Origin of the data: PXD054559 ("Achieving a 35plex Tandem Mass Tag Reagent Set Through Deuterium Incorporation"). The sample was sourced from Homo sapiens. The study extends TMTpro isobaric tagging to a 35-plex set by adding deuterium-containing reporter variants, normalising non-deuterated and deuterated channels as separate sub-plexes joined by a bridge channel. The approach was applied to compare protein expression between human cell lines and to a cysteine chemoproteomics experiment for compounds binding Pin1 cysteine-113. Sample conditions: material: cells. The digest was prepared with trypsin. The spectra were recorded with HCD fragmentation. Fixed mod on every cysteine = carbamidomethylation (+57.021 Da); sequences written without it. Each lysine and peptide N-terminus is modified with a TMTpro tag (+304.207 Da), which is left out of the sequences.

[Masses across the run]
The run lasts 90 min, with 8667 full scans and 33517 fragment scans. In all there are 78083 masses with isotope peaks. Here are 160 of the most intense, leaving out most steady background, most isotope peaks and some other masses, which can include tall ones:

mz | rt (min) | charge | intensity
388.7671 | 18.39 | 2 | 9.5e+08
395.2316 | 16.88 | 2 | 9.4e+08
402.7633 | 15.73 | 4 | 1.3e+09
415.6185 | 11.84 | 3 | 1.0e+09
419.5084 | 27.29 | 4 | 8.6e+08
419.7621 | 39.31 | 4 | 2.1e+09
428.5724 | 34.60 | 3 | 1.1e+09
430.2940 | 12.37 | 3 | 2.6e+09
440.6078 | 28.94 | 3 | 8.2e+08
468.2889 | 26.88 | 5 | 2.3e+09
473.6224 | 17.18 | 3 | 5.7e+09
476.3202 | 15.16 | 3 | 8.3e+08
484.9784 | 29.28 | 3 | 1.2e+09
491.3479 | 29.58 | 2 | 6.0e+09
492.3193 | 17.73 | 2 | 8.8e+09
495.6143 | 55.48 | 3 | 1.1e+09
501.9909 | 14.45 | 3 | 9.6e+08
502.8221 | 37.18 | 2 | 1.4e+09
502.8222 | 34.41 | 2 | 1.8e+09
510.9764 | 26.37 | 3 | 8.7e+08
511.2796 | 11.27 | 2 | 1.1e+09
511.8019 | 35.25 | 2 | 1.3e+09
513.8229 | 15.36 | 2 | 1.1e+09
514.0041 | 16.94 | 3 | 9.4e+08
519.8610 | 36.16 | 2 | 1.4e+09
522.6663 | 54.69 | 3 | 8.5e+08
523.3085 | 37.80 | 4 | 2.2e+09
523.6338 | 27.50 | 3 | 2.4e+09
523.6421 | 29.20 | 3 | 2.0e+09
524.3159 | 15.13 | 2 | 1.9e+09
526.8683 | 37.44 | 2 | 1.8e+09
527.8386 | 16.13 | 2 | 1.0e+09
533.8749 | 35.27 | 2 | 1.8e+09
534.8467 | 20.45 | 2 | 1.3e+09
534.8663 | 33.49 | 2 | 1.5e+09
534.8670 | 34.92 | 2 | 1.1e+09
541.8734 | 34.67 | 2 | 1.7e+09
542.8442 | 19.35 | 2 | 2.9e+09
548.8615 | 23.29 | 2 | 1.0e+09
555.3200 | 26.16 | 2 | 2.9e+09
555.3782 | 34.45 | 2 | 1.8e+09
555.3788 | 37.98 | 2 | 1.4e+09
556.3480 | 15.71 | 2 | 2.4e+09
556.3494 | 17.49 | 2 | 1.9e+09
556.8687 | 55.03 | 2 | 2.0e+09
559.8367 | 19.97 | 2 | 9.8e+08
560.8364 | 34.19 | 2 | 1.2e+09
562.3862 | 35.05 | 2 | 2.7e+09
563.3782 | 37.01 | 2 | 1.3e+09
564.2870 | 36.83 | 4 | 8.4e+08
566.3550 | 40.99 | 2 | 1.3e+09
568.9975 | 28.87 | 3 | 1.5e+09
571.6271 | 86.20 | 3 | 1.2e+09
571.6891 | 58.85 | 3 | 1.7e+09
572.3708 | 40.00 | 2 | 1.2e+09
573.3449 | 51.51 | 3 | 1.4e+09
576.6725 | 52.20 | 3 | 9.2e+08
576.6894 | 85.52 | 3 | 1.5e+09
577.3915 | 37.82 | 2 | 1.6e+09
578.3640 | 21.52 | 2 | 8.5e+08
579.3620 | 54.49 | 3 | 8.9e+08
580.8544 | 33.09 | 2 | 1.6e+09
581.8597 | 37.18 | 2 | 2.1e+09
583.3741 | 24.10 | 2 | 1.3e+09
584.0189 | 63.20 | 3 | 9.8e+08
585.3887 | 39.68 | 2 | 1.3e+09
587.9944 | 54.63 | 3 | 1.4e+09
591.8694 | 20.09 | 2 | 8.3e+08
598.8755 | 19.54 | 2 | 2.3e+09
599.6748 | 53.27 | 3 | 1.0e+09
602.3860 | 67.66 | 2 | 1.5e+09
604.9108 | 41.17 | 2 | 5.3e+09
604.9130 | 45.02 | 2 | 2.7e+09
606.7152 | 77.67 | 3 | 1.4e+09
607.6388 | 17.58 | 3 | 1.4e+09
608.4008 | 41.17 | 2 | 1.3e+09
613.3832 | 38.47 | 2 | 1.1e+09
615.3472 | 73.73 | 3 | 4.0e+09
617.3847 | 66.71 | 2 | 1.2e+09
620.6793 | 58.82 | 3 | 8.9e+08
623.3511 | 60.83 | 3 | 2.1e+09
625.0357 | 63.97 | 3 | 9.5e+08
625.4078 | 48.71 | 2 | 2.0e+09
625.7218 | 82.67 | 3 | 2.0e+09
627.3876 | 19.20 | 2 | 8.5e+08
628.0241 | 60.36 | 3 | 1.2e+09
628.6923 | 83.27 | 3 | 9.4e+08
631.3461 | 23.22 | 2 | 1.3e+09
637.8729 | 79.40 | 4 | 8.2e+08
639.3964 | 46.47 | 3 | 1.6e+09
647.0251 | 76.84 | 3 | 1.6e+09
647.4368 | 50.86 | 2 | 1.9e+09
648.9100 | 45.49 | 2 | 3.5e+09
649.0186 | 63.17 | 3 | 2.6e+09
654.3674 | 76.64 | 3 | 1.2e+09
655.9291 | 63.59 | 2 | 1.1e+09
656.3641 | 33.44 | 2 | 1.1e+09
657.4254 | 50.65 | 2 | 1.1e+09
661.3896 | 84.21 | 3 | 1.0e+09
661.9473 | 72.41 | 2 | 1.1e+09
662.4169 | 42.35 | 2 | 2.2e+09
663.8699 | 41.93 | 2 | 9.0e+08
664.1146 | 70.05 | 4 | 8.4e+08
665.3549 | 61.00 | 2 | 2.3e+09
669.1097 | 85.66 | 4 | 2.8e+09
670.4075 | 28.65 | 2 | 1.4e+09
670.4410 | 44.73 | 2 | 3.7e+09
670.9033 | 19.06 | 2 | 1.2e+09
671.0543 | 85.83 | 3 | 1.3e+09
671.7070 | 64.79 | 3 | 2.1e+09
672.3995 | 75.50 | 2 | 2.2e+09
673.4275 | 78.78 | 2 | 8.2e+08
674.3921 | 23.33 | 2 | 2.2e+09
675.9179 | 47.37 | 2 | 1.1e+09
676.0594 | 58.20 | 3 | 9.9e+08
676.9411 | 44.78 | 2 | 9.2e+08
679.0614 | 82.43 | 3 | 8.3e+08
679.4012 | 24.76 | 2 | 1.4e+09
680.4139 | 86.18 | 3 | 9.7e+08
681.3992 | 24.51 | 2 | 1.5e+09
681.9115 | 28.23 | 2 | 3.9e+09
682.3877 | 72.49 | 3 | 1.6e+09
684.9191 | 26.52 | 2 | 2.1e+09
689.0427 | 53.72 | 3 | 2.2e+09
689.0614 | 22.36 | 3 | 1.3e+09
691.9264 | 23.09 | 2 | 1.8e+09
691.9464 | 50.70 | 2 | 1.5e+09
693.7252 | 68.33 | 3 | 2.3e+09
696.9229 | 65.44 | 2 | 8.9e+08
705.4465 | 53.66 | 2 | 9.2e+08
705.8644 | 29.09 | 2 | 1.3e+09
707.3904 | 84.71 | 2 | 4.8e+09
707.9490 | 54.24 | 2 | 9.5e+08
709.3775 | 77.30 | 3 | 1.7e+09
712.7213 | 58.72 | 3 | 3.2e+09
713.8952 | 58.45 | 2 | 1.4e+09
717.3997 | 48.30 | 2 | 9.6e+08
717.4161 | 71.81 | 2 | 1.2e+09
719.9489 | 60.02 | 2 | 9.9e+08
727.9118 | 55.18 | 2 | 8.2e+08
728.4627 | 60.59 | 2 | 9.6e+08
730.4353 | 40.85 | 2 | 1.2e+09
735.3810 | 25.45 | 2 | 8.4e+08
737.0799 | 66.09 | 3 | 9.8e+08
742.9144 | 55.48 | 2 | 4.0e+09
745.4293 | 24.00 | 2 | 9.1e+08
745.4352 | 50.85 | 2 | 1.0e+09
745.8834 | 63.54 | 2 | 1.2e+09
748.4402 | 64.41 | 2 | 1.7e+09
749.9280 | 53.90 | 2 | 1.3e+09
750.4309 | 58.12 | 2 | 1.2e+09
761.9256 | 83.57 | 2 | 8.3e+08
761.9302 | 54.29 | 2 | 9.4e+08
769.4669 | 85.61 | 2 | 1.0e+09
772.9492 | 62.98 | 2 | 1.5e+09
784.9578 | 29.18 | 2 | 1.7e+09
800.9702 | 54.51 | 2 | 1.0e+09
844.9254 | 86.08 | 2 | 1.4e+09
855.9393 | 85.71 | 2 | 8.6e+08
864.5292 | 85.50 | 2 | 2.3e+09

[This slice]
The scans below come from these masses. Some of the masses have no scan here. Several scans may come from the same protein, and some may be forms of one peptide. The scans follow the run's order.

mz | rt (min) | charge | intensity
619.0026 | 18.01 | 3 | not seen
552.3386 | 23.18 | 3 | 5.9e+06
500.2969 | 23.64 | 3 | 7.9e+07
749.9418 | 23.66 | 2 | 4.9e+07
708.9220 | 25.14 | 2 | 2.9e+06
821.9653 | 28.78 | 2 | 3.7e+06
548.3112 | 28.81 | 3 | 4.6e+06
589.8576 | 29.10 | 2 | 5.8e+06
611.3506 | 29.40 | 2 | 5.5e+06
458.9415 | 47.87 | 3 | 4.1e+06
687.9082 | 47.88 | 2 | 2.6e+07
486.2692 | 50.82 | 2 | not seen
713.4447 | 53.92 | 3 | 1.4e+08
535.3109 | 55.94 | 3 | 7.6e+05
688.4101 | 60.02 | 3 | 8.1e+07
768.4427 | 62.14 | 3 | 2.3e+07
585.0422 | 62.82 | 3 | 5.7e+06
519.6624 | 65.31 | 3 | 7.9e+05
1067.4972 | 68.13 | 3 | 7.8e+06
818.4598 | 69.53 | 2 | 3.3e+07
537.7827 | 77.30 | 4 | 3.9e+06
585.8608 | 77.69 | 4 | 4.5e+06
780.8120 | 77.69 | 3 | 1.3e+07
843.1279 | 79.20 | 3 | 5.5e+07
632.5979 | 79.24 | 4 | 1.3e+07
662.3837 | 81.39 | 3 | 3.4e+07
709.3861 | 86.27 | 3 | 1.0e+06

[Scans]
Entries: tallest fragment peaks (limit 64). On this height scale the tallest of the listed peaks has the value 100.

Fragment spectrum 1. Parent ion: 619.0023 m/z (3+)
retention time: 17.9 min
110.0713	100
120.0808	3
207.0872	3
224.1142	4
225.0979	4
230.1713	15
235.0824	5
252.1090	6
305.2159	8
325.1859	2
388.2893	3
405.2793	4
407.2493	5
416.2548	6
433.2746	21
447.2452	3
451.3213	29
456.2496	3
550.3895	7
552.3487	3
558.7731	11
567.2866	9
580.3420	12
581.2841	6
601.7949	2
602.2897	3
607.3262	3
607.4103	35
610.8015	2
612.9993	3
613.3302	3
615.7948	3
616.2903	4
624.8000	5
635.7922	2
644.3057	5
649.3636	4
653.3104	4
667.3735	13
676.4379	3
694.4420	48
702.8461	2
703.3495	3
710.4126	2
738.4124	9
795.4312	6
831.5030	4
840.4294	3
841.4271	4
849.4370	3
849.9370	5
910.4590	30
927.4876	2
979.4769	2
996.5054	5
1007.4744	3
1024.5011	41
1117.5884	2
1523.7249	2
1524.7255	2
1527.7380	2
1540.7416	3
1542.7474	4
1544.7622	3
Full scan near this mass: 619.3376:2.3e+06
Ion assignments:
| m/z | ion |
|---|---|
| 451.3213 | y1 +K |
| 550.3895 | y2 +V |
| 607.4103 | y3 +G |
| 694.4420 | y4 +S |
| 831.5030 | y5 +H |
| 416.2548 | y5^2 |
| 1117.5884 | y8 +GDN |
| 433.2746 | b1 +Q |
| 580.3420 | b2 +F |
| 667.3735 | b3 +S |
| 738.4124 | b4 +A |
| 795.4312 | b5 +G |
| 910.4590 | b6 +D |
| 1024.5011 | b7 +N |
| 581.2841 | b8^2 +H |
| 624.8000 | b9^2 +S |
| 653.3104 | b10^2 +G |
| 702.8461 | b11^2 +V |
| 676.4379 | y4-H2O |
| 407.2493 | y5-H2O^2 |
| 703.3495 | y11-NH3^2 |
| 649.3636 | b3-H2O |
| 1007.4744 | b7-NH3 |
| 615.7948 | b9-H2O^2 |
| 616.2903 | b9-NH3^2 |
| 644.3057 | b10-H2O^2 |
| 405.2793 | a1 |
| 552.3487 | a2 |
| 710.4126 | a4 |
| 996.5054 | a7 |
| 612.9993 | p-H2O^3 |
| 613.3302 | p-NH3^3 |
| 207.0872 | internal HS-H2O |
| 224.1142 | internal NH-CO |
| 225.0979 | internal HS |
| 252.1090 | internal NH |
| 110.0713 | immonium H |
| 120.0808 | immonium F |
| 305.2159 | cleaved tag |
First choice: QFSAGDNHSGVK (0.99)
From: Sushi domain-containing protein 5 (SUSD5, O60279)

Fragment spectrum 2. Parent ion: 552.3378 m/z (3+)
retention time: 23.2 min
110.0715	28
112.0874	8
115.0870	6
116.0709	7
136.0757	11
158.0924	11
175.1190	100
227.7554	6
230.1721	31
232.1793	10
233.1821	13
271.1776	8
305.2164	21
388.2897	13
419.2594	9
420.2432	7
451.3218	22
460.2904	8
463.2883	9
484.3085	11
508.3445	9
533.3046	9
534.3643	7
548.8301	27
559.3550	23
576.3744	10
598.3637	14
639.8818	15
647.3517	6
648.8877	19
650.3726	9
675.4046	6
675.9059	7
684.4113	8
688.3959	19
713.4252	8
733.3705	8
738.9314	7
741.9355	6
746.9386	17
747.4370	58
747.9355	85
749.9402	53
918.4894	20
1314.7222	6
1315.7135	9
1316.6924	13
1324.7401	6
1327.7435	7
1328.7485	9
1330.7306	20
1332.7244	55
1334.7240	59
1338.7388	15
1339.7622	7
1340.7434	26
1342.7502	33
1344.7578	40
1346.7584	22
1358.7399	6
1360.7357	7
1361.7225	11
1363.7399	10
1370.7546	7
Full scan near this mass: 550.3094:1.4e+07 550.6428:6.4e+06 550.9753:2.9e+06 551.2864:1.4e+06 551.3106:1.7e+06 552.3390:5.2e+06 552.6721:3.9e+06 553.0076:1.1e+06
Ion assignments:
| m/z | ion |
|---|---|
| 175.1190 | y1 +R |
| 460.2904 | y4 +TAL |
| 559.3550 | y5 +V |
| 688.3959 | y6 +E |
| 918.4894 | y8 +TE |
| 484.3085 | b3^2 +KTE |
| 548.8301 | b4^2 +E |
| 598.3637 | b5^2 +V |
| 648.8877 | b6^2 +T |
| 684.4113 | b7^2 +A |
| 158.0924 | y1-NH3 |
| 271.1776 | y2-NH3 |
| 639.8818 | b6-H2O^2 |
| 675.4046 | b7-H2O^2 |
| 112.0874 | immonium R-NH3 |
| 305.2164 | cleaved tag |
| 675.9059 | b7-H2O^2+i |
First choice: KTEEVTALR (0.99)
From: Kinesin-like protein KIF21A (KIF21A, Q7Z4S6)

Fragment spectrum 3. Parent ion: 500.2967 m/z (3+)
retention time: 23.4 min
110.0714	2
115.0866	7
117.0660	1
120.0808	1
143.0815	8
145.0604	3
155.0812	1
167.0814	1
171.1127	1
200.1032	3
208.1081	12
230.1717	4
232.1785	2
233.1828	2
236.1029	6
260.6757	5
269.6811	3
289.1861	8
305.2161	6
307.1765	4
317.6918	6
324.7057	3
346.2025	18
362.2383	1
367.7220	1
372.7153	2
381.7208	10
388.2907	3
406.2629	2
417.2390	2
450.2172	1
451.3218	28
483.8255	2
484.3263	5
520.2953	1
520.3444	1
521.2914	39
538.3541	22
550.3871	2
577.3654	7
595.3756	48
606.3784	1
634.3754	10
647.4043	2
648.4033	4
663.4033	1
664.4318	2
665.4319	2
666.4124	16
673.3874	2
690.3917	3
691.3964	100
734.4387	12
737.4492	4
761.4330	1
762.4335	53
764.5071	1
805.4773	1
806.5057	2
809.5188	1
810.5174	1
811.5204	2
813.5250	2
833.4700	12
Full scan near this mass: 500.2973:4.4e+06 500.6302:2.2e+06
Ion assignments:
| m/z | ion |
|---|---|
| 451.3218 | y1 +K |
| 538.3541 | y2 +S |
| 269.6811 | y2^2 |
| 595.3756 | y3 +G |
| 666.4124 | y4 +A |
| 737.4492 | y5 +A |
| 406.2629 | b1 +T |
| 521.2914 | b2 +D |
| 634.3754 | b3 +L |
| 691.3964 | b4 +G |
| 762.4335 | b5 +A |
| 833.4700 | b6 +A |
| 520.3444 | y2-H2O |
| 260.6757 | y2-H2O^2 |
| 577.3654 | y3-H2O |
| 289.1861 | y3-H2O^2 |
| 648.4033 | y4-H2O |
| 324.7057 | y4-H2O^2 |
| 673.3874 | b4-H2O |
| 606.3784 | a3 |
| 663.4033 | a4 |
| 734.4387 | a5 |
| 805.4773 | a6 |
| 115.0866 | internal AA-CO |
| 117.0660 | internal GS-CO |
| 143.0815 | internal AA |
| 145.0604 | internal GS |
| 171.1127 | internal LG |
| 200.1032 | internal GAA |
| 305.2161 | cleaved tag |
First choice: TDLGAAAGSK (0.99)
From: H/ACA ribonucleoprotein complex subunit 2 (NHP2, Q9NX24)

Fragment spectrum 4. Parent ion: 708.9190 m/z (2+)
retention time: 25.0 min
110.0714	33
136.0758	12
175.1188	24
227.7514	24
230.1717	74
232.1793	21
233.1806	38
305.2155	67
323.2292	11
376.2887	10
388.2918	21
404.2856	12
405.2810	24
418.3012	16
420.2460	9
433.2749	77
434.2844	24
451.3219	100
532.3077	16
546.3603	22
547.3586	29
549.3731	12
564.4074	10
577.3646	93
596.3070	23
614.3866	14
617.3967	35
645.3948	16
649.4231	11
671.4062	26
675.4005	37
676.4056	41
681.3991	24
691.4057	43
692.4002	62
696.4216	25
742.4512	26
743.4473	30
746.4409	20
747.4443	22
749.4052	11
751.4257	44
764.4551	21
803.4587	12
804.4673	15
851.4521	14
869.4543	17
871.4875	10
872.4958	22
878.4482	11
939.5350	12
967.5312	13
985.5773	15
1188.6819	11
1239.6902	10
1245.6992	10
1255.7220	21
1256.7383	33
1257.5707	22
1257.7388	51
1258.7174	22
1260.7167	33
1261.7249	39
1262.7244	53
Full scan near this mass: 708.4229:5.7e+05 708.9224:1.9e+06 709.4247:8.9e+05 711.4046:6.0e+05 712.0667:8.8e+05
Ion assignments:
| m/z | ion |
|---|---|
| 451.3219 | y1 +K |
| 614.3866 | y2 +Y |
| 671.4062 | y3 +G |
| 742.4512 | y4 +A |
| 871.4875 | y5 +E |
| 433.2749 | b1 +Q |
| 546.3603 | b2 +I |
| 675.4005 | b3 +E |
| 746.4409 | b4 +A |
| 803.4587 | b5 +G |
| 405.2810 | a1 |
| 136.0758 | immonium Y |
| 305.2155 | cleaved tag |
First choice: QIEAGYK (0.99)
From: Phosphatidylinositol-3,5-bisphosphate 3-phosphatase MTMR4 (MTMR4, Q9NYA4)

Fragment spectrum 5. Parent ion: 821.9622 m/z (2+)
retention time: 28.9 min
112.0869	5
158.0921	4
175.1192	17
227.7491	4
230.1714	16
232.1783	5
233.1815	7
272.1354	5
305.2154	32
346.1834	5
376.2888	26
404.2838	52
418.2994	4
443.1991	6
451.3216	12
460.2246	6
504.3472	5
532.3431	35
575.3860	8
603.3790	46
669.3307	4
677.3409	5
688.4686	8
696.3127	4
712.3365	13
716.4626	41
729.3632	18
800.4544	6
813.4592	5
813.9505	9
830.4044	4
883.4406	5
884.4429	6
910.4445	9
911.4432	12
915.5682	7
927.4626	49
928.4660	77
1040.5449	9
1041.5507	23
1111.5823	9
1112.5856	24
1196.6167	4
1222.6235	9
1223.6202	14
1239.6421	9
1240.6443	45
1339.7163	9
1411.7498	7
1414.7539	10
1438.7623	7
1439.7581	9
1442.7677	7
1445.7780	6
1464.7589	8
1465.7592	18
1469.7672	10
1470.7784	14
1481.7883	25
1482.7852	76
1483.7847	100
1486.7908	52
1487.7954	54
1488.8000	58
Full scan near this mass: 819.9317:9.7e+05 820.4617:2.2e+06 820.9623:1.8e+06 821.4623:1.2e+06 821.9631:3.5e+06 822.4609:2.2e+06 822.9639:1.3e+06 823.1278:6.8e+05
Ion assignments:
| m/z | ion |
|---|---|
| 175.1192 | y1 +R |
| 346.1834 | y3 +GN |
| 460.2246 | y4 +N |
| 729.3632 | y7 +PAT |
| 830.4044 | y8 +T |
| 927.4626 | y9 +P |
| 1040.5449 | y10 +L |
| 1111.5823 | y11 +A |
| 1239.6421 | y12 +Q |
| 404.2838 | b1 +V |
| 532.3431 | b2 +Q |
| 603.3790 | b3 +A |
| 716.4626 | b4 +L |
| 158.0921 | y1-NH3 |
| 272.1354 | y2-NH3 |
| 443.1991 | y4-NH3 |
| 712.3365 | y7-NH3 |
| 910.4445 | y9-NH3 |
| 1222.6235 | y12-NH3 |
| 376.2888 | a1 |
| 504.3472 | a2 |
| 575.3860 | a3 |
| 688.4686 | a4 |
| 813.4592 | p-NH3^2 |
| 112.0869 | immonium R-NH3 |
| 305.2154 | cleaved tag |
| 1223.6202 | y12-NH3+i |
First choice: VQALPTPATNGNR (0.99)
From: Kinesin-like protein KIF21A (KIF21A, Q7Z4S6)

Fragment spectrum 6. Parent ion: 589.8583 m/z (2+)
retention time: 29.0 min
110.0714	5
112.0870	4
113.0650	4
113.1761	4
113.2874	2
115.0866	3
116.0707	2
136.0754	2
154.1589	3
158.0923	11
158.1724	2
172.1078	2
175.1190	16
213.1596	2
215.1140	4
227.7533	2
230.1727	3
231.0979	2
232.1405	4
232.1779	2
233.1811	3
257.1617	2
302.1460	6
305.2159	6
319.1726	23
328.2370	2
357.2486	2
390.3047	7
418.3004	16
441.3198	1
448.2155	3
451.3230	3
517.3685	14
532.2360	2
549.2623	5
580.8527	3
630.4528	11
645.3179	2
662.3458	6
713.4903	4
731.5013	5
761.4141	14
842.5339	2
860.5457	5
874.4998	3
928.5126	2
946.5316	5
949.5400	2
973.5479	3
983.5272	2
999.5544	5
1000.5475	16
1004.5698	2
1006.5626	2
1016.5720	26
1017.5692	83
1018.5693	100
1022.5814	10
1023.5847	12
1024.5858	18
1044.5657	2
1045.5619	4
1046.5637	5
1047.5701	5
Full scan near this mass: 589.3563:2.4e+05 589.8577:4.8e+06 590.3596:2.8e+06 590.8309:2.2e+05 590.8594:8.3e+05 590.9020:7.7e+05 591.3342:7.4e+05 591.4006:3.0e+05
Ion assignments:
| m/z | ion |
|---|---|
| 175.1190 | y1 +R |
| 232.1405 | y2 +G |
| 319.1726 | y3 +S |
| 448.2155 | y4 +E |
| 549.2623 | y5 +T |
| 662.3458 | y6 +L |
| 761.4141 | y7 +V |
| 418.3004 | b1 +I |
| 517.3685 | b2 +V |
| 630.4528 | b3 +L |
| 731.5013 | b4 +T |
| 860.5457 | b5 +E |
| 158.0923 | y1-NH3 |
| 215.1140 | y2-NH3 |
| 302.1460 | y3-NH3 |
| 532.2360 | y5-NH3 |
| 645.3179 | y6-NH3 |
| 713.4903 | b4-H2O |
| 842.5339 | b5-H2O |
| 390.3047 | a1 |
| 580.8527 | p-H2O^2 |
| 112.0870 | immonium R-NH3 |
| 305.2159 | cleaved tag |
First choice: IVLTESGR (0.99)
From: a variant or close relative of Pyruvate kinase PKM (PKM, P14618)

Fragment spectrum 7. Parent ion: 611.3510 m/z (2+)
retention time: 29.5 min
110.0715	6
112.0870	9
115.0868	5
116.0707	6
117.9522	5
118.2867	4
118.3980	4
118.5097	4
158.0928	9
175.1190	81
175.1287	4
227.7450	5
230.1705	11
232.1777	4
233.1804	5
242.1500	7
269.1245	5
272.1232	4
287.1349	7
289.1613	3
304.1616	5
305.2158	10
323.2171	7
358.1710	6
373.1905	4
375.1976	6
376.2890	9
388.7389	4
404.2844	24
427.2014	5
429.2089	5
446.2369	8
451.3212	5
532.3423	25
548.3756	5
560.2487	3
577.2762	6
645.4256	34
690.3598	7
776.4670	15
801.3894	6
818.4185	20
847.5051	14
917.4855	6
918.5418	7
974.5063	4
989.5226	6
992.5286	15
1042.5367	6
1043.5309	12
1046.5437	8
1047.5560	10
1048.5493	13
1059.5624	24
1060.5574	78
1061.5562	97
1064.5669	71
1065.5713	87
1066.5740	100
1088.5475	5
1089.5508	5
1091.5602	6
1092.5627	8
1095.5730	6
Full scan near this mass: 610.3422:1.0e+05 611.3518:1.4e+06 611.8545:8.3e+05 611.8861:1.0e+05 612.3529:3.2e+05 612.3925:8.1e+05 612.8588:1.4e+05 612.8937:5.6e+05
Ion assignments:
| m/z | ion |
|---|---|
| 175.1190 | y1 +R |
| 304.1616 | y2 +E |
| 375.1976 | y3 +A |
| 446.2369 | y4 +A |
| 577.2762 | y5 +M |
| 690.3598 | y6 +L |
| 818.4185 | y7 +Q |
| 404.2844 | b1 +V |
| 532.3423 | b2 +Q |
| 645.4256 | b3 +L |
| 776.4670 | b4 +M |
| 847.5051 | b5 +A |
| 918.5418 | b6 +A |
| 158.0928 | y1-NH3 |
| 287.1349 | y2-NH3 |
| 358.1710 | y3-NH3 |
| 429.2089 | y4-NH3 |
| 560.2487 | y5-NH3 |
| 801.3894 | y7-NH3 |
| 376.2890 | a1 |
| 272.1232 | internal AAE |
| 373.1905 | internal QLM |
| 112.0870 | immonium R-NH3 |
| 305.2158 | cleaved tag |
First choice: VQLMAAER (0.99)
From: E3 ubiquitin-protein ligase BRE1B (RNF40, O75150)

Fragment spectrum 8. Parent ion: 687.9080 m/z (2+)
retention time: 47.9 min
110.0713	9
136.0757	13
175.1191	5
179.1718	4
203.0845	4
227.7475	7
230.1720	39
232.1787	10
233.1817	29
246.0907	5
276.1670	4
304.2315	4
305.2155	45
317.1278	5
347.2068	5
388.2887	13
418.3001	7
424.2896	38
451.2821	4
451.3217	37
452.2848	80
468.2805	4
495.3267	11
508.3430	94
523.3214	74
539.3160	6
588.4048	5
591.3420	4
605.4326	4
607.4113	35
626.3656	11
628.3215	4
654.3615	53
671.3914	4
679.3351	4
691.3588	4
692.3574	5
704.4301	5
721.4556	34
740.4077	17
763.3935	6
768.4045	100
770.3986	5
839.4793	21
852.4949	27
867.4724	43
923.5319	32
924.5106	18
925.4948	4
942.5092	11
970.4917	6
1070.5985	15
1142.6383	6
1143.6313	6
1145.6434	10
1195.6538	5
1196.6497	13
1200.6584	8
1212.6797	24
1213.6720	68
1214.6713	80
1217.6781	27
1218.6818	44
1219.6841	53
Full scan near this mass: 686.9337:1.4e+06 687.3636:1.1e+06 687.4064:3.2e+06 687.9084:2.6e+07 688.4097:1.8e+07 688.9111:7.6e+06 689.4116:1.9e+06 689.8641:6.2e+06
Ion assignments:
| m/z | ion |
|---|---|
| 451.3217 | y1 +K |
| 508.3430 | y2 +G |
| 607.4113 | y3 +V |
| 721.4556 | y4 +N |
| 852.4949 | y5 +M |
| 923.5319 | y6 +A |
| 452.2848 | b1 +F |
| 523.3214 | b2 +A |
| 654.3615 | b3 +M |
| 768.4045 | b4 +N |
| 867.4724 | b5 +V |
| 704.4301 | y4-NH3 |
| 424.2896 | a1 |
| 495.3267 | a2 |
| 626.3656 | a3 |
| 740.4077 | a4 |
| 839.4793 | a5 |
| 203.0845 | internal AM |
| 246.0907 | internal MN |
| 317.1278 | internal AMN |
| 305.2155 | cleaved tag |
First choice: FAMNVGK (0.99)
From: Pyruvate kinase PKM (PKM, P14618)

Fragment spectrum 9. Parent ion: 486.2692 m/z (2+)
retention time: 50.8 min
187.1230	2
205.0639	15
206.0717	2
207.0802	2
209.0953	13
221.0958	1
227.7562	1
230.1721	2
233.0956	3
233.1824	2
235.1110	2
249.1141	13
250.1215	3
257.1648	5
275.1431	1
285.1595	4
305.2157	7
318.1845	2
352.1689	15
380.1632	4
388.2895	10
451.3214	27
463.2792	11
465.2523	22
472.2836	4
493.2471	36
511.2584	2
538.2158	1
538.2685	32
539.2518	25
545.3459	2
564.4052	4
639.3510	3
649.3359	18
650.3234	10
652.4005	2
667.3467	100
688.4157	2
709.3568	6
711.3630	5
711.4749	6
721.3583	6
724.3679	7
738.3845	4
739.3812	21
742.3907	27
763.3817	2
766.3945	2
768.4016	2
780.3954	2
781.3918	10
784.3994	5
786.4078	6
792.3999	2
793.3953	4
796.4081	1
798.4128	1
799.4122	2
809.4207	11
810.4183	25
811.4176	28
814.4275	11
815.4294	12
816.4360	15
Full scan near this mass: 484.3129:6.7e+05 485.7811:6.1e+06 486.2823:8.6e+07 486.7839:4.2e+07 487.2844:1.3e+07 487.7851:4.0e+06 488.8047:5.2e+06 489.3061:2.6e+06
Ion assignments: -
First choice: unknown

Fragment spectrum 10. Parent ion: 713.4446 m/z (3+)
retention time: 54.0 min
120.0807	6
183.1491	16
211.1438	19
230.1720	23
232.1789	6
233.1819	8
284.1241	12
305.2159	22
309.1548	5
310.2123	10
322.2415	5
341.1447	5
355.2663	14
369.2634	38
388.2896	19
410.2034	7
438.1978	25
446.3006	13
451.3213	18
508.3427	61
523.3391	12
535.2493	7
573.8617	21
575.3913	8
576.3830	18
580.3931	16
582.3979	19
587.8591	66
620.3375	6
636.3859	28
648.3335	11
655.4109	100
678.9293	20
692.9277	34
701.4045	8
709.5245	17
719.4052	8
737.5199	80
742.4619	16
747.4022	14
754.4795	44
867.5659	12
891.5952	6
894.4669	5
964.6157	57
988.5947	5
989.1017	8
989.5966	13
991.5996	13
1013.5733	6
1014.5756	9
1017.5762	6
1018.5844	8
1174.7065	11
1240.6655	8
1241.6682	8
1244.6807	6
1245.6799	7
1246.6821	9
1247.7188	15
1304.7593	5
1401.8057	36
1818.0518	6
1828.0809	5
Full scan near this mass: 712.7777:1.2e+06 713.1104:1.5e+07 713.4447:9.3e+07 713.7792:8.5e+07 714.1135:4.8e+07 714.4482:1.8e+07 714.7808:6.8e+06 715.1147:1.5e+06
Ion assignments:
| m/z | ion |
|---|---|
| 451.3213 | y1 +K |
| 508.3427 | y2 +G |
| 655.4109 | y3 +F |
| 754.4795 | y4 +V |
| 867.5659 | y5 +L |
| 964.6157 | y6 +P |
| 1304.7593 | y10 |
| 1401.8057 | y11 +P |
| 701.4045 | y11^2 |
| 737.5199 | b1 +K |
| 369.2634 | b1^2 |
| 891.5952 | b3 +PG |
| 446.3006 | b3^2 |
| 523.3391 | b5^2 +PG |
| 1174.7065 | b6 +E |
| 587.8591 | b6^2 |
| 636.3859 | b7^2 +P |
| 692.9277 | b8^2 +L |
| 742.4619 | b9^2 +V |
| 709.5245 | a1 |
| 183.1491 | internal PL-CO |
| 211.1438 | internal PL |
| 284.1241 | internal PGE |
| 309.1548 | internal PGPG |
| 310.2123 | internal PLV |
| 341.1447 | internal GPGE |
| 438.1978 | internal PGPGE |
| 535.2493 | internal PGPGEP |
| 120.0807 | immonium F |
| 305.2159 | cleaved tag |
First choice: KPGPGEPLVFGK (0.99)
From: Branched-chain-amino-acid aminotransferase, mitochondrial (BCAT2, O15382)

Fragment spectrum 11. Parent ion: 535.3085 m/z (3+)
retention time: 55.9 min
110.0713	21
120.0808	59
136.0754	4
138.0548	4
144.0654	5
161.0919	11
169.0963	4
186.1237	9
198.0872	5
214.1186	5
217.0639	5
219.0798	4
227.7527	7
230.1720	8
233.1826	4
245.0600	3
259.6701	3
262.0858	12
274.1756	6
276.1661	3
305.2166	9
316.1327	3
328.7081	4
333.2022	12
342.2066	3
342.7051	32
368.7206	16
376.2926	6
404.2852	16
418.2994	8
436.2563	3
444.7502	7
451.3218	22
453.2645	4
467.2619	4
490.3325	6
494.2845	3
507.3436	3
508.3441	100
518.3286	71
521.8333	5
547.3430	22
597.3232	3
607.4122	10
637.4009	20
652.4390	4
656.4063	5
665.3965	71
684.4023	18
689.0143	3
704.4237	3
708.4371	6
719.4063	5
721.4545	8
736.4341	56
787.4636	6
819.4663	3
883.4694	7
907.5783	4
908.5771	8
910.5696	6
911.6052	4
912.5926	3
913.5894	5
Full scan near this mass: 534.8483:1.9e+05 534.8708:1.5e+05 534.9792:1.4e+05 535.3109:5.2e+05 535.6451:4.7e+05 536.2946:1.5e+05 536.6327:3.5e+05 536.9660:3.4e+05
Relative to scan 8, the neutral mass is about 229.10 Da heavier. The peaks in common include that scan's y1, y2, y3 and y4. Moved by the same mass: that scan's b3 to 883.4694 (b5 here).
Ion assignments:
| m/z | ion |
|---|---|
| 451.3218 | y1 +K |
| 508.3441 | y2 +G |
| 607.4122 | y3 +V |
| 721.4545 | y4 +N |
| 404.2852 | b1 +V |
| 518.3286 | b2 +N |
| 665.3965 | b3 +F |
| 736.4341 | b4 +A |
| 883.4694 | b5 +M[+15.9949] |
| 704.4237 | y4-NH3 |
| 719.4063 | b4-NH3 |
| 819.4663 | b5-CH4SO |
| 376.2926 | a1 |
| 490.3325 | a2 |
| 637.4009 | a3 |
| 708.4371 | a4 |
| 186.1237 | internal NV-CO |
| 214.1186 | internal NV |
| 219.0798 | internal AM[+15.9949] |
| 262.0858 | internal M[+15.9949]N |
| 120.0808 | immonium F |
| 305.2166 | cleaved tag |
First choice: VNFAM[+15.9949]NVGK (0.99)
From: Pyruvate kinase PKM (PKM, P14618)

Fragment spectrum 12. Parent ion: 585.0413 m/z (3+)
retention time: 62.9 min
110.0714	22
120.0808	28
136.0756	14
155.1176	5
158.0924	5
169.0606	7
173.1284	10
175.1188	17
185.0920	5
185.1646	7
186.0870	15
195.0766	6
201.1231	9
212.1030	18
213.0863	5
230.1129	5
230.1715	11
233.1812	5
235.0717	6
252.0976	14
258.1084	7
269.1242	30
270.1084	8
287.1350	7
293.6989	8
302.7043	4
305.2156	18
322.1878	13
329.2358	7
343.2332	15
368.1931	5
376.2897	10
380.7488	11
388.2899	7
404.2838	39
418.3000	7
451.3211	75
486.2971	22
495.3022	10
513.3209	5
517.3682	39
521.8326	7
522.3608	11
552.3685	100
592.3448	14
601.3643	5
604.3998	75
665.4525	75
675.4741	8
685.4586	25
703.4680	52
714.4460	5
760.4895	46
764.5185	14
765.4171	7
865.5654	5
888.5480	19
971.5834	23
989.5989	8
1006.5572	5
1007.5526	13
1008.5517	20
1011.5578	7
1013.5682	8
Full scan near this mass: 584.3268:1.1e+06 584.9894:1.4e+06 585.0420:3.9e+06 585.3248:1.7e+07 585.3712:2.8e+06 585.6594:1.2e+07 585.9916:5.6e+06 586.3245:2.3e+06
Ion assignments:
| m/z | ion |
|---|---|
| 451.3211 | y1 +K |
| 552.3685 | y2 +T |
| 665.4525 | y3 +I |
| 764.5185 | y4 +V |
| 865.5654 | y5 +T |
| 404.2838 | b1 +V |
| 517.3682 | b2 +I |
| 604.3998 | b3 +S |
| 703.4680 | b4 +V |
| 760.4895 | b5 +G |
| 888.5480 | b6 +Q |
| 989.5989 | b7 +T |
| 685.4586 | b4-H2O |
| 971.5834 | b7-H2O |
| 376.2897 | a1 |
| 675.4741 | a4 |
| 158.0924 | internal GQ-CO |
| 173.1284 | internal IS-CO |
| 186.0870 | internal GQ |
| 201.1231 | internal IS |
| 212.1030 | internal QT-H2O |
| 230.1129 | internal QT |
| 269.1242 | internal GQT-H2O |
| 287.1350 | internal GQT |
| 305.2156 | cleaved tag |
First choice: VISVGQTVITK (0.99)
From: Lysine-specific demethylase 4C (KDM4C, Q9H3R0)

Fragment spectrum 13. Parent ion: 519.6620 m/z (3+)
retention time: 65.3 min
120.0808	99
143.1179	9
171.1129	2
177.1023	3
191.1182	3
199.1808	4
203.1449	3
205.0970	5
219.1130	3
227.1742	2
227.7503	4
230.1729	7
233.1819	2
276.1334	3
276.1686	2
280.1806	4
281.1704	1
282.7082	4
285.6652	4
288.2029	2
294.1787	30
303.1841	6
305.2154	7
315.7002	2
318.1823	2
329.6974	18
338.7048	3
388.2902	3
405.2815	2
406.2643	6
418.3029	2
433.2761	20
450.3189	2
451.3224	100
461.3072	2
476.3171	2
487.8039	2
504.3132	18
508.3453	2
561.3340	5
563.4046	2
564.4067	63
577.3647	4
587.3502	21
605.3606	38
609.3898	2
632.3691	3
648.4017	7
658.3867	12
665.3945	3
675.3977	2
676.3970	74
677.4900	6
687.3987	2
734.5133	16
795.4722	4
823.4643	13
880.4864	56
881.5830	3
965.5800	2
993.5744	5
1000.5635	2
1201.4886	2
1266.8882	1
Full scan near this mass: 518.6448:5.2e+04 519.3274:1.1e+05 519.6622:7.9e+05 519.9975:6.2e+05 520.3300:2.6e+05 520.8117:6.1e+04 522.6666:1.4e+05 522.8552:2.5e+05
Ion assignments:
| m/z | ion |
|---|---|
| 451.3224 | y1 +K |
| 564.4067 | y2 +L |
| 282.7082 | y2^2 |
| 677.4900 | y3 +L |
| 734.5133 | y4 +G |
| 881.5830 | y5 +F |
| 433.2761 | b1 +Q |
| 504.3132 | b2 +A |
| 605.3606 | b3 +T |
| 676.3970 | b4 +A |
| 823.4643 | b5 +F |
| 880.4864 | b6 +G |
| 993.5744 | b7 +L |
| 587.3502 | b3-H2O |
| 658.3867 | b4-H2O |
| 405.2815 | a1 |
| 476.3171 | a2 |
| 577.3647 | a3 |
| 648.4017 | a4 |
| 795.4722 | a5 |
| 965.5800 | a7 |
| 143.1179 | internal GL-CO |
| 171.1129 | internal GL |
| 177.1023 | internal FG-CO |
| 191.1182 | internal AF-CO |
| 205.0970 | internal FG |
| 219.1130 | internal AF |
| 276.1334 | internal AFG |
| 318.1823 | internal FGL |
| 120.0808 | immonium F |
| 305.2154 | cleaved tag |
First choice: QATAFGLLK (0.99)
From: Small subunit processome component 20 homolog (UTP20, O75691)

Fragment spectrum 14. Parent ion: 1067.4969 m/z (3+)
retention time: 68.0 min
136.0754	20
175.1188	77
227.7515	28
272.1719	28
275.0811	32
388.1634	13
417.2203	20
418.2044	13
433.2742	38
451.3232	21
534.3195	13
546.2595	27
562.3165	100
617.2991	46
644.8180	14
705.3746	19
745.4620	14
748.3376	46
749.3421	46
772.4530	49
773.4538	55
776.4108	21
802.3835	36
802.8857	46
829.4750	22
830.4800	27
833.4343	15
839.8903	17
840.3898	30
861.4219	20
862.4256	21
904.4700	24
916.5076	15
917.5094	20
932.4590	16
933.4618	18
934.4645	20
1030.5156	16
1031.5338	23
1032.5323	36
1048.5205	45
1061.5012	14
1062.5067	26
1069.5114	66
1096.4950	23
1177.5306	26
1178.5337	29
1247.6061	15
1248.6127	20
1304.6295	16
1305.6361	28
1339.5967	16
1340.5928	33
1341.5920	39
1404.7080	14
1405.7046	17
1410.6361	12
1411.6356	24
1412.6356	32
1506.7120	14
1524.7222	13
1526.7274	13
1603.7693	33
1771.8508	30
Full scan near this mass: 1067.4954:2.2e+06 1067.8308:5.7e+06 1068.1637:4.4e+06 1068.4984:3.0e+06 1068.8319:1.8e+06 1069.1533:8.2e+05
Ion assignments:
| m/z | ion |
|---|---|
| 175.1188 | y1 +R |
| 418.2044 | y3 +QD |
| 546.2595 | y4 +Q |
| 617.2991 | y5 +A |
| 748.3376 | y6 +M |
| 861.4219 | y7 +I |
| 932.4590 | y8 +A |
| 1061.5012 | y9 +E |
| 1339.5967 | y11 +YD |
| 1410.6361 | y12 +A |
| 433.2742 | b1 +Q |
| 562.3165 | b2 +E |
| 772.4530 | b4 +PL |
| 829.4750 | b5 +G |
| 916.5076 | b6 +S |
| 1031.5338 | b7 +D |
| 1247.6061 | b9 +SE |
| 1304.6295 | b10 +G |
| 534.3195 | a2 |
| 388.1634 | internal NCL |
| 136.0754 | immonium Y |
| 862.4256 | y7+i |
| 933.4618 | y8+i |
| 934.4645 | y8+2i |
| 1248.6127 | b9+i |
First choice: QEPLGSDSEGVNCLAYDEAIMAQQDR (0.99)
From: Ubiquitin thioesterase OTUB1 (OTUB1, Q96FW1)

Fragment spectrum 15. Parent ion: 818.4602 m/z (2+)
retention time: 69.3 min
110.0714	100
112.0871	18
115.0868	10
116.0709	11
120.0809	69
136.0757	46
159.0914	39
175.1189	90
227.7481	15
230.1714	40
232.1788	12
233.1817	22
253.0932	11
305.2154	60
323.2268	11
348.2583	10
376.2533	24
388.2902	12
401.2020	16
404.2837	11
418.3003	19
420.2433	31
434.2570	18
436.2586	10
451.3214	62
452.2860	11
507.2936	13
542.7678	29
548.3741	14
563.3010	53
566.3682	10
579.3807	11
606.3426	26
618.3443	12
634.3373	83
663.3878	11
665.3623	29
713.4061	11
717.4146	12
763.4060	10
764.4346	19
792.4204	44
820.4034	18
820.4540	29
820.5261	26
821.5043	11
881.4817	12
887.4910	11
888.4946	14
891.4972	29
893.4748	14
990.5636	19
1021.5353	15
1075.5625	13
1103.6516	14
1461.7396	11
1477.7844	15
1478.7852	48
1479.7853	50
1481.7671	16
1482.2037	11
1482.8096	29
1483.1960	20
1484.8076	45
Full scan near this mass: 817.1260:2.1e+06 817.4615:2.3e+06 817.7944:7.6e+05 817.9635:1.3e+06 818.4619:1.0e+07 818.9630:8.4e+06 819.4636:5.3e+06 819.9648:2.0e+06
Ion assignments: -
First choice: no reliable match

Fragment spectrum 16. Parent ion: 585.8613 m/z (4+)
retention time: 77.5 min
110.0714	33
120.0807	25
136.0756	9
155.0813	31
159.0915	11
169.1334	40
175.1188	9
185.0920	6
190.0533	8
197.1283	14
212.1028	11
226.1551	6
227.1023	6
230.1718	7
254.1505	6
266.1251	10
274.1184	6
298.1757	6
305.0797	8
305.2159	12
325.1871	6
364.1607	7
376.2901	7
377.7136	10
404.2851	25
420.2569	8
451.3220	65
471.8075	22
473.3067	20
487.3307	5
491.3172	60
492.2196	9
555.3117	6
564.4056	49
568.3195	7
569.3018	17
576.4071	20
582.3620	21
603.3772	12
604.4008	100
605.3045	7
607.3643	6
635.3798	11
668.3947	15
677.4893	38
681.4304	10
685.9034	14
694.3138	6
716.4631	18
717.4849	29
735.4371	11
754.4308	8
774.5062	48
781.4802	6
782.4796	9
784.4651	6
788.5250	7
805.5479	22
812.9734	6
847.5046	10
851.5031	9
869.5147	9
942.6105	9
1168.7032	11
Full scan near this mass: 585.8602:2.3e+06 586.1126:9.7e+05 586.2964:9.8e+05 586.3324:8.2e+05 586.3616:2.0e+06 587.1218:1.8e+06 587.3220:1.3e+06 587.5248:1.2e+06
Ion assignments:
| m/z | ion |
|---|---|
| 451.3220 | y1 +K |
| 564.4056 | y2 +L |
| 677.4893 | y3 +L |
| 805.5479 | y4 +Q |
| 942.6105 | y5 +H |
| 471.8075 | y5^2 |
| 1168.7032 | y7 +PE |
| 635.3798 | y8^2 +T |
| 685.9034 | y9^2 +T |
| 735.4371 | y10^2 +V |
| 404.2851 | b1 +V |
| 491.3172 | b2 +S |
| 604.4008 | b3 +L |
| 717.4849 | b4 +L |
| 774.5062 | b5 +G |
| 788.5250 | y4-NH3 |
| 473.3067 | b2-H2O |
| 376.2901 | a1 |
| 576.4071 | a3 |
| 155.0813 | internal GP |
| 169.1334 | internal PV-CO |
| 197.1283 | internal PV |
| 227.1023 | internal PE |
| 254.1505 | internal GPV |
| 266.1251 | internal HQ |
| 298.1757 | internal PVT |
| 364.1607 | internal PEH |
| 492.2196 | internal PEHQ |
| 605.3045 | internal PEHQL |
| 110.0714 | immonium H |
| 305.2159 | cleaved tag |
First choice: VSLLGPVTTPEHQLLK (0.99)
From: Rac GTPase-activating protein 1 (RACGAP1, Q9H0H5)

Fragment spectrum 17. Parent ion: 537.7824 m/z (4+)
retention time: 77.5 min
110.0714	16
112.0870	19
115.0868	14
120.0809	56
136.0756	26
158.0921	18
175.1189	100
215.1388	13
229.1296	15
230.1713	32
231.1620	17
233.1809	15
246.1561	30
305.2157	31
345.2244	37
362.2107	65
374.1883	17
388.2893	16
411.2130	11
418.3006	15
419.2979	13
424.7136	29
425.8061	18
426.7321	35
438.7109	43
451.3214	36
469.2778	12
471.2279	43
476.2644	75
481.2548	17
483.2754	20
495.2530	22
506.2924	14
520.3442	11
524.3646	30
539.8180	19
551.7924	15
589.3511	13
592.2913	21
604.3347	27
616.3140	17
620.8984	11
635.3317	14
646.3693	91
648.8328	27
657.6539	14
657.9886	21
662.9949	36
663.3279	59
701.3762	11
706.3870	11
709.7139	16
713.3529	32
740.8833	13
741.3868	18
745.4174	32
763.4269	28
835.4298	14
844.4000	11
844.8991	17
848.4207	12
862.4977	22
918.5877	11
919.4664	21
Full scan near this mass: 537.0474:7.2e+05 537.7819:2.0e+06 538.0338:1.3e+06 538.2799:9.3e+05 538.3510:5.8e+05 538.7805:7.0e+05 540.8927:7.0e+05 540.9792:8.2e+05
Ion assignments:
| m/z | ion |
|---|---|
| 175.1189 | y1 +R |
| 246.1561 | y2 +A |
| 345.2244 | y3 +V |
| 476.2644 | y4 +M |
| 589.3511 | y5 +I |
| 646.3693 | y6 +G |
| 848.4207 | y8 +SD |
| 424.7136 | y8^2 |
| 919.4664 | y9 +A |
| 592.2913 | y11^2 +LE[+21.9819] |
| 648.8328 | y12^2 +I |
| 713.3529 | y13^2 +E |
| 844.4000 | y15^2 +FD |
| 231.1620 | b1^2 +R |
| 362.2107 | b3^2 +FD |
| 426.7321 | b4^2 +E |
| 483.2754 | b5^2 +I |
| 539.8180 | b6^2 +L |
| 158.0921 | y1-NH3 |
| 229.1296 | y2-NH3 |
| 706.3870 | b3-NH3 |
| 835.4298 | b4-NH3 |
| 112.0870 | immonium R-NH3 |
| 120.0809 | immonium F |
| 305.2157 | cleaved tag |
| 844.8991 | y15^2+i |
First choice: RFDEILEASDGIMVAR and a sodium ion in place of a proton (+21.982 Da), position not fixed by the fragments (0.90)
From: Pyruvate kinase PKM (PKM, P14618)

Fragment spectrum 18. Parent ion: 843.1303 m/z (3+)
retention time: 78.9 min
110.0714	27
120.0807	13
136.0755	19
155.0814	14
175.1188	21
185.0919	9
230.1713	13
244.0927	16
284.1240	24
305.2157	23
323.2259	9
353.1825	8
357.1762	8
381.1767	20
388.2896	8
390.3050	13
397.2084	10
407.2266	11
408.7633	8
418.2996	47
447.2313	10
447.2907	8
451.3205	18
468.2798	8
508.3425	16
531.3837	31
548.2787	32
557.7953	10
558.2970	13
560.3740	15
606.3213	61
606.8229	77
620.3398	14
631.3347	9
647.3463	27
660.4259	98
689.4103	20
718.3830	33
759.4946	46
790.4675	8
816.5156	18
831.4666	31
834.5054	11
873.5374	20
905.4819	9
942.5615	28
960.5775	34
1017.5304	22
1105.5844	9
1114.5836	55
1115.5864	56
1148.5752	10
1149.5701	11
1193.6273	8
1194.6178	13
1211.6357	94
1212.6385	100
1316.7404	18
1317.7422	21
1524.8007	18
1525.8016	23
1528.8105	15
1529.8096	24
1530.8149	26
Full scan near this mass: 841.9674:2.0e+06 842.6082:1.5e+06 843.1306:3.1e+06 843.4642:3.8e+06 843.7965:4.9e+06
Ion assignments:
| m/z | ion |
|---|---|
| 175.1188 | y1 +R |
| 447.2313 | y4 +ANS |
| 548.2787 | y5 +T |
| 647.3463 | y6 +V |
| 718.3830 | y7 +A |
| 831.4666 | y8 +L |
| 1017.5304 | y10 +GE |
| 1114.5836 | y11 +P |
| 557.7953 | y11^2 |
| 1211.6357 | y12 +P |
| 606.3213 | y12^2 |
| 418.2996 | b1 +I |
| 531.3837 | b2 +L |
| 660.4259 | b3 +E |
| 759.4946 | b4 +V |
| 816.5156 | b5 +G |
| 873.5374 | b6 +G |
| 960.5775 | b7 +S |
| 1316.7404 | b10 +LQD |
| 1193.6273 | y12-H2O |
| 1194.6178 | y12-NH3 |
| 942.5615 | b7-H2O |
| 390.3050 | a1 |
| 155.0814 | internal PG |
| 244.0927 | internal QD |
| 284.1240 | internal PGE |
| 357.1762 | internal LQD |
| 381.1767 | internal PPGE |
| 397.2084 | internal PGEL |
| 305.2157 | cleaved tag |
| 558.2970 | y11^2+i |
| 606.8229 | y12^2+i |
| 1115.5864 | y11+i |
| 1212.6385 | y12+i |
| 1317.7422 | b10+i |
First choice: ILEVGGSLQDPPGELAVTANSR (0.99)
From: Protein unc-45 homolog A (UNC45A, Q9H3U1)

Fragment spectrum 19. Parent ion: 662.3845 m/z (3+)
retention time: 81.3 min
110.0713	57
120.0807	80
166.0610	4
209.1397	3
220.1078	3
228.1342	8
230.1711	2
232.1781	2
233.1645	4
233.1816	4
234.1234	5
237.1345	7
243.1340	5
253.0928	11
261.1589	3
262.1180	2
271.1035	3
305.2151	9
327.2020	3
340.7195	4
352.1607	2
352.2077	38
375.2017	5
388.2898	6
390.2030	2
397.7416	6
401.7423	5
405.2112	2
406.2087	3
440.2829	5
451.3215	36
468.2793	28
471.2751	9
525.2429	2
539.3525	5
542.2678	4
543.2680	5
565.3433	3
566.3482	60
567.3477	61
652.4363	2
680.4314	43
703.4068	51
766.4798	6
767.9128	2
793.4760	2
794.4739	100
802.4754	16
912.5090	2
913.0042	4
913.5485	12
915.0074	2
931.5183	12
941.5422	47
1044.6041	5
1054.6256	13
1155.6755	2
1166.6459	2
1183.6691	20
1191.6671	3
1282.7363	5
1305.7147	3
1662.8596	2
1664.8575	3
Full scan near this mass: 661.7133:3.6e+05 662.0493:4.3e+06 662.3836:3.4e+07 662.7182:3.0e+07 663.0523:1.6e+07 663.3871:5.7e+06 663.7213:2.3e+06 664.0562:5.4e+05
Ion assignments:
| m/z | ion |
|---|---|
| 451.3215 | y1 +K |
| 566.3482 | y2 +D |
| 703.4068 | y3 +H |
| 352.2077 | y3^2 |
| 802.4754 | y4 +V |
| 401.7423 | y4^2 |
| 931.5183 | y5 +E |
| 1044.6041 | y6 +L |
| 1191.6671 | y7 +F |
| 1305.7147 | y8 +N |
| 468.2793 | b1 +Y |
| 567.3477 | b2 +V |
| 680.4314 | b3 +L |
| 794.4739 | b4 +N |
| 941.5422 | b5 +F |
| 1054.6256 | b6 +L |
| 1183.6691 | b7 +E |
| 1282.7363 | b8 +V |
| 767.9128 | b10^2 +HD |
| 1166.6459 | b7-NH3 |
| 440.2829 | a1 |
| 539.3525 | a2 |
| 652.4363 | a3 |
| 766.4798 | a4 |
| 913.5485 | a5 |
| 1155.6755 | a7 |
| 209.1397 | internal VH-CO |
| 228.1342 | internal LN |
| 233.1645 | internal FL-CO |
| 234.1234 | internal NF-CO |
| 237.1345 | internal VH |
| 243.1340 | internal LE |
| 253.0928 | internal HD |
| 261.1589 | internal FL |
| 262.1180 | internal NF |
| 327.2020 | internal VLN |
| 352.1607 | internal VHD |
| 375.2017 | internal LNF |
| 390.2030 | internal FLE |
| 110.0713 | immonium H |
| 120.0807 | immonium F |
| 305.2151 | cleaved tag |
First choice: YVLNFLEVHDK (0.99)
From: Schlafen family member 5 (SLFN5, Q08AF3)

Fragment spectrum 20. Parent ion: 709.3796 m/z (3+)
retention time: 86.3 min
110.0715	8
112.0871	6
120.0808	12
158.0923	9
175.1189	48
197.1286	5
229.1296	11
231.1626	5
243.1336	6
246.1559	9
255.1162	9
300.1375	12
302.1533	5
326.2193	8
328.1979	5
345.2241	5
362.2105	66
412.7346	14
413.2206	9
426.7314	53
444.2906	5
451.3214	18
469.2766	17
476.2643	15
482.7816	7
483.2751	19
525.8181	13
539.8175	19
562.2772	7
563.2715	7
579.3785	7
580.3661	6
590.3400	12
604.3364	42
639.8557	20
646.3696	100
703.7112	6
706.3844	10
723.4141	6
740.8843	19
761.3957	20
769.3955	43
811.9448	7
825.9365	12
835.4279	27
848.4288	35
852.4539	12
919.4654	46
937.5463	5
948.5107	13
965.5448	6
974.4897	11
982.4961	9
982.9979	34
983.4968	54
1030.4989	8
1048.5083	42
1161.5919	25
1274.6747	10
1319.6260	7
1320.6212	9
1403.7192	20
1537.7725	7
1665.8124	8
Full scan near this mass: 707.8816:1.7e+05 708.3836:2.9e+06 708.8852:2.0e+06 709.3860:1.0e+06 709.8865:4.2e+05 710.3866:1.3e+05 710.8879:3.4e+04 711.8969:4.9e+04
Compared with scan 17, this peptide measures about 21.98 Da lighter. The peaks in common include that scan's b6^2, y1, y2, y3, y4, y6, y8 and y9.
Ion assignments:
| m/z | ion |
|---|---|
| 175.1189 | y1 +R |
| 246.1559 | y2 +A |
| 345.2241 | y3 +V |
| 476.2643 | y4 +M |
| 646.3696 | y6 +GI |
| 761.3957 | y7 +D |
| 848.4288 | y8 +S |
| 919.4654 | y9 +A |
| 1048.5083 | y10 +E |
| 1161.5919 | y11 +L |
| 1274.6747 | y12 +I |
| 1403.7192 | y13 +E |
| 1665.8124 | y15 +FD |
| 231.1626 | b1^2 +R |
| 723.4141 | b3 +FD |
| 362.2105 | b3^2 |
| 852.4539 | b4 +E |
| 426.7314 | b4^2 |
| 965.5448 | b5 +I |
| 483.2751 | b5^2 |
| 539.8175 | b6^2 +L |
| 604.3364 | b7^2 +E |
| 639.8557 | b8^2 +A |
| 740.8843 | b10^2 +SD |
| 1537.7725 | b11 +G |
| 769.3955 | b11^2 |
| 825.9365 | b12^2 +I |
| 158.0923 | y1-NH3 |
| 229.1296 | y2-NH3 |
| 328.1979 | y3-NH3 |
| 1030.4989 | y10-H2O |
| 706.3844 | b3-NH3 |
| 835.4279 | b4-NH3 |
| 948.5107 | b5-NH3 |
| 937.5463 | a5 |
| 243.1336 | internal EI |
| 302.1533 | internal GIM |
| 112.0871 | immonium R-NH3 |
| 120.0808 | immonium F |
First choice: RFDEILEASDGIMVAR (0.99)
From: Pyruvate kinase PKM (PKM, P14618)

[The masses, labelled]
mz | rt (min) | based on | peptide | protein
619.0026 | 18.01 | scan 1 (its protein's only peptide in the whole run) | QFSAGDNHSGVK | SUSD5 (rests on one peptide)
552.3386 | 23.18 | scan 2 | KTEEVTALR | KIF21A
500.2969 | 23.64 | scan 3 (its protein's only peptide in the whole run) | TDLGAAAGSK | NHP2 (rests on one peptide)
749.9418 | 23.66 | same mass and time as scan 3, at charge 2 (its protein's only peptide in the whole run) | TDLGAAAGSK | NHP2 (rests on one peptide)
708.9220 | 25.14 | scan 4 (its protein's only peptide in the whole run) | QIEAGYK | MTMR4 (rests on one peptide)
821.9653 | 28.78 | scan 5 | VQALPTPATNGNR | KIF21A
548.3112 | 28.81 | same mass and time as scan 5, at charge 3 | VQALPTPATNGNR | KIF21A
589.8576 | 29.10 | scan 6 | IVLTESGR | a variant or close relative of PKM
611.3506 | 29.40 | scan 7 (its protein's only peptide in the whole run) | VQLMAAER | RNF40 (rests on one peptide)
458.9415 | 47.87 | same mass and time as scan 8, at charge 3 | FAMNVGK | PKM
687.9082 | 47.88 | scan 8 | FAMNVGK | PKM
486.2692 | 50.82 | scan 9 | not assigned | -
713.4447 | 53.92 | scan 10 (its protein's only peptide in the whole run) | KPGPGEPLVFGK | BCAT2 (rests on one peptide)
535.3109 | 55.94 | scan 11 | VNFAM[+15.9949]NVGK | PKM
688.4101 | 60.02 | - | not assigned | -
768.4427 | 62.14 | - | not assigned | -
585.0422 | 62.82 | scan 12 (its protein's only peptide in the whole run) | VISVGQTVITK | KDM4C (rests on one peptide)
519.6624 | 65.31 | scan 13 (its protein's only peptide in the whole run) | QATAFGLLK | UTP20 (rests on one peptide)
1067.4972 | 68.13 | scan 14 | QEPLGSDSEGVNCLAYDEAIMAQQDR | OTUB1
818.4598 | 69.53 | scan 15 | not assigned | -
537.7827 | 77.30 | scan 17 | RFDEILEASDGIMVAR + a sodium ion in place of a proton (+21.982 Da) (site open) | PKM
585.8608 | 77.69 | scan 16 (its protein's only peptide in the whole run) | VSLLGPVTTPEHQLLK | RACGAP1 (rests on one peptide)
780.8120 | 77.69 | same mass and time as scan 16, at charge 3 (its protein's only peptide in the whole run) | VSLLGPVTTPEHQLLK | RACGAP1 (rests on one peptide)
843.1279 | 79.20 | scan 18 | ILEVGGSLQDPPGELAVTANSR | UNC45A
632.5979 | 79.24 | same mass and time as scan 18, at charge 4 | ILEVGGSLQDPPGELAVTANSR | UNC45A
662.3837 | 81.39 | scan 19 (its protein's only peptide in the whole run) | YVLNFLEVHDK | SLFN5 (rests on one peptide)
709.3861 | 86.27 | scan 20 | RFDEILEASDGIMVAR | PKM

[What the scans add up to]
- Scans 2 and 5: 2 peptides of Kinesin-like protein KIF21A (KIF21A, Q7Z4S6). These scans cover residues 826-834 and 889-901 of its 1674 residues.
- Scans 6, 8, 11, 17 and 20: 4 peptides of Pyruvate kinase PKM (PKM, P14618) or of its close relatives.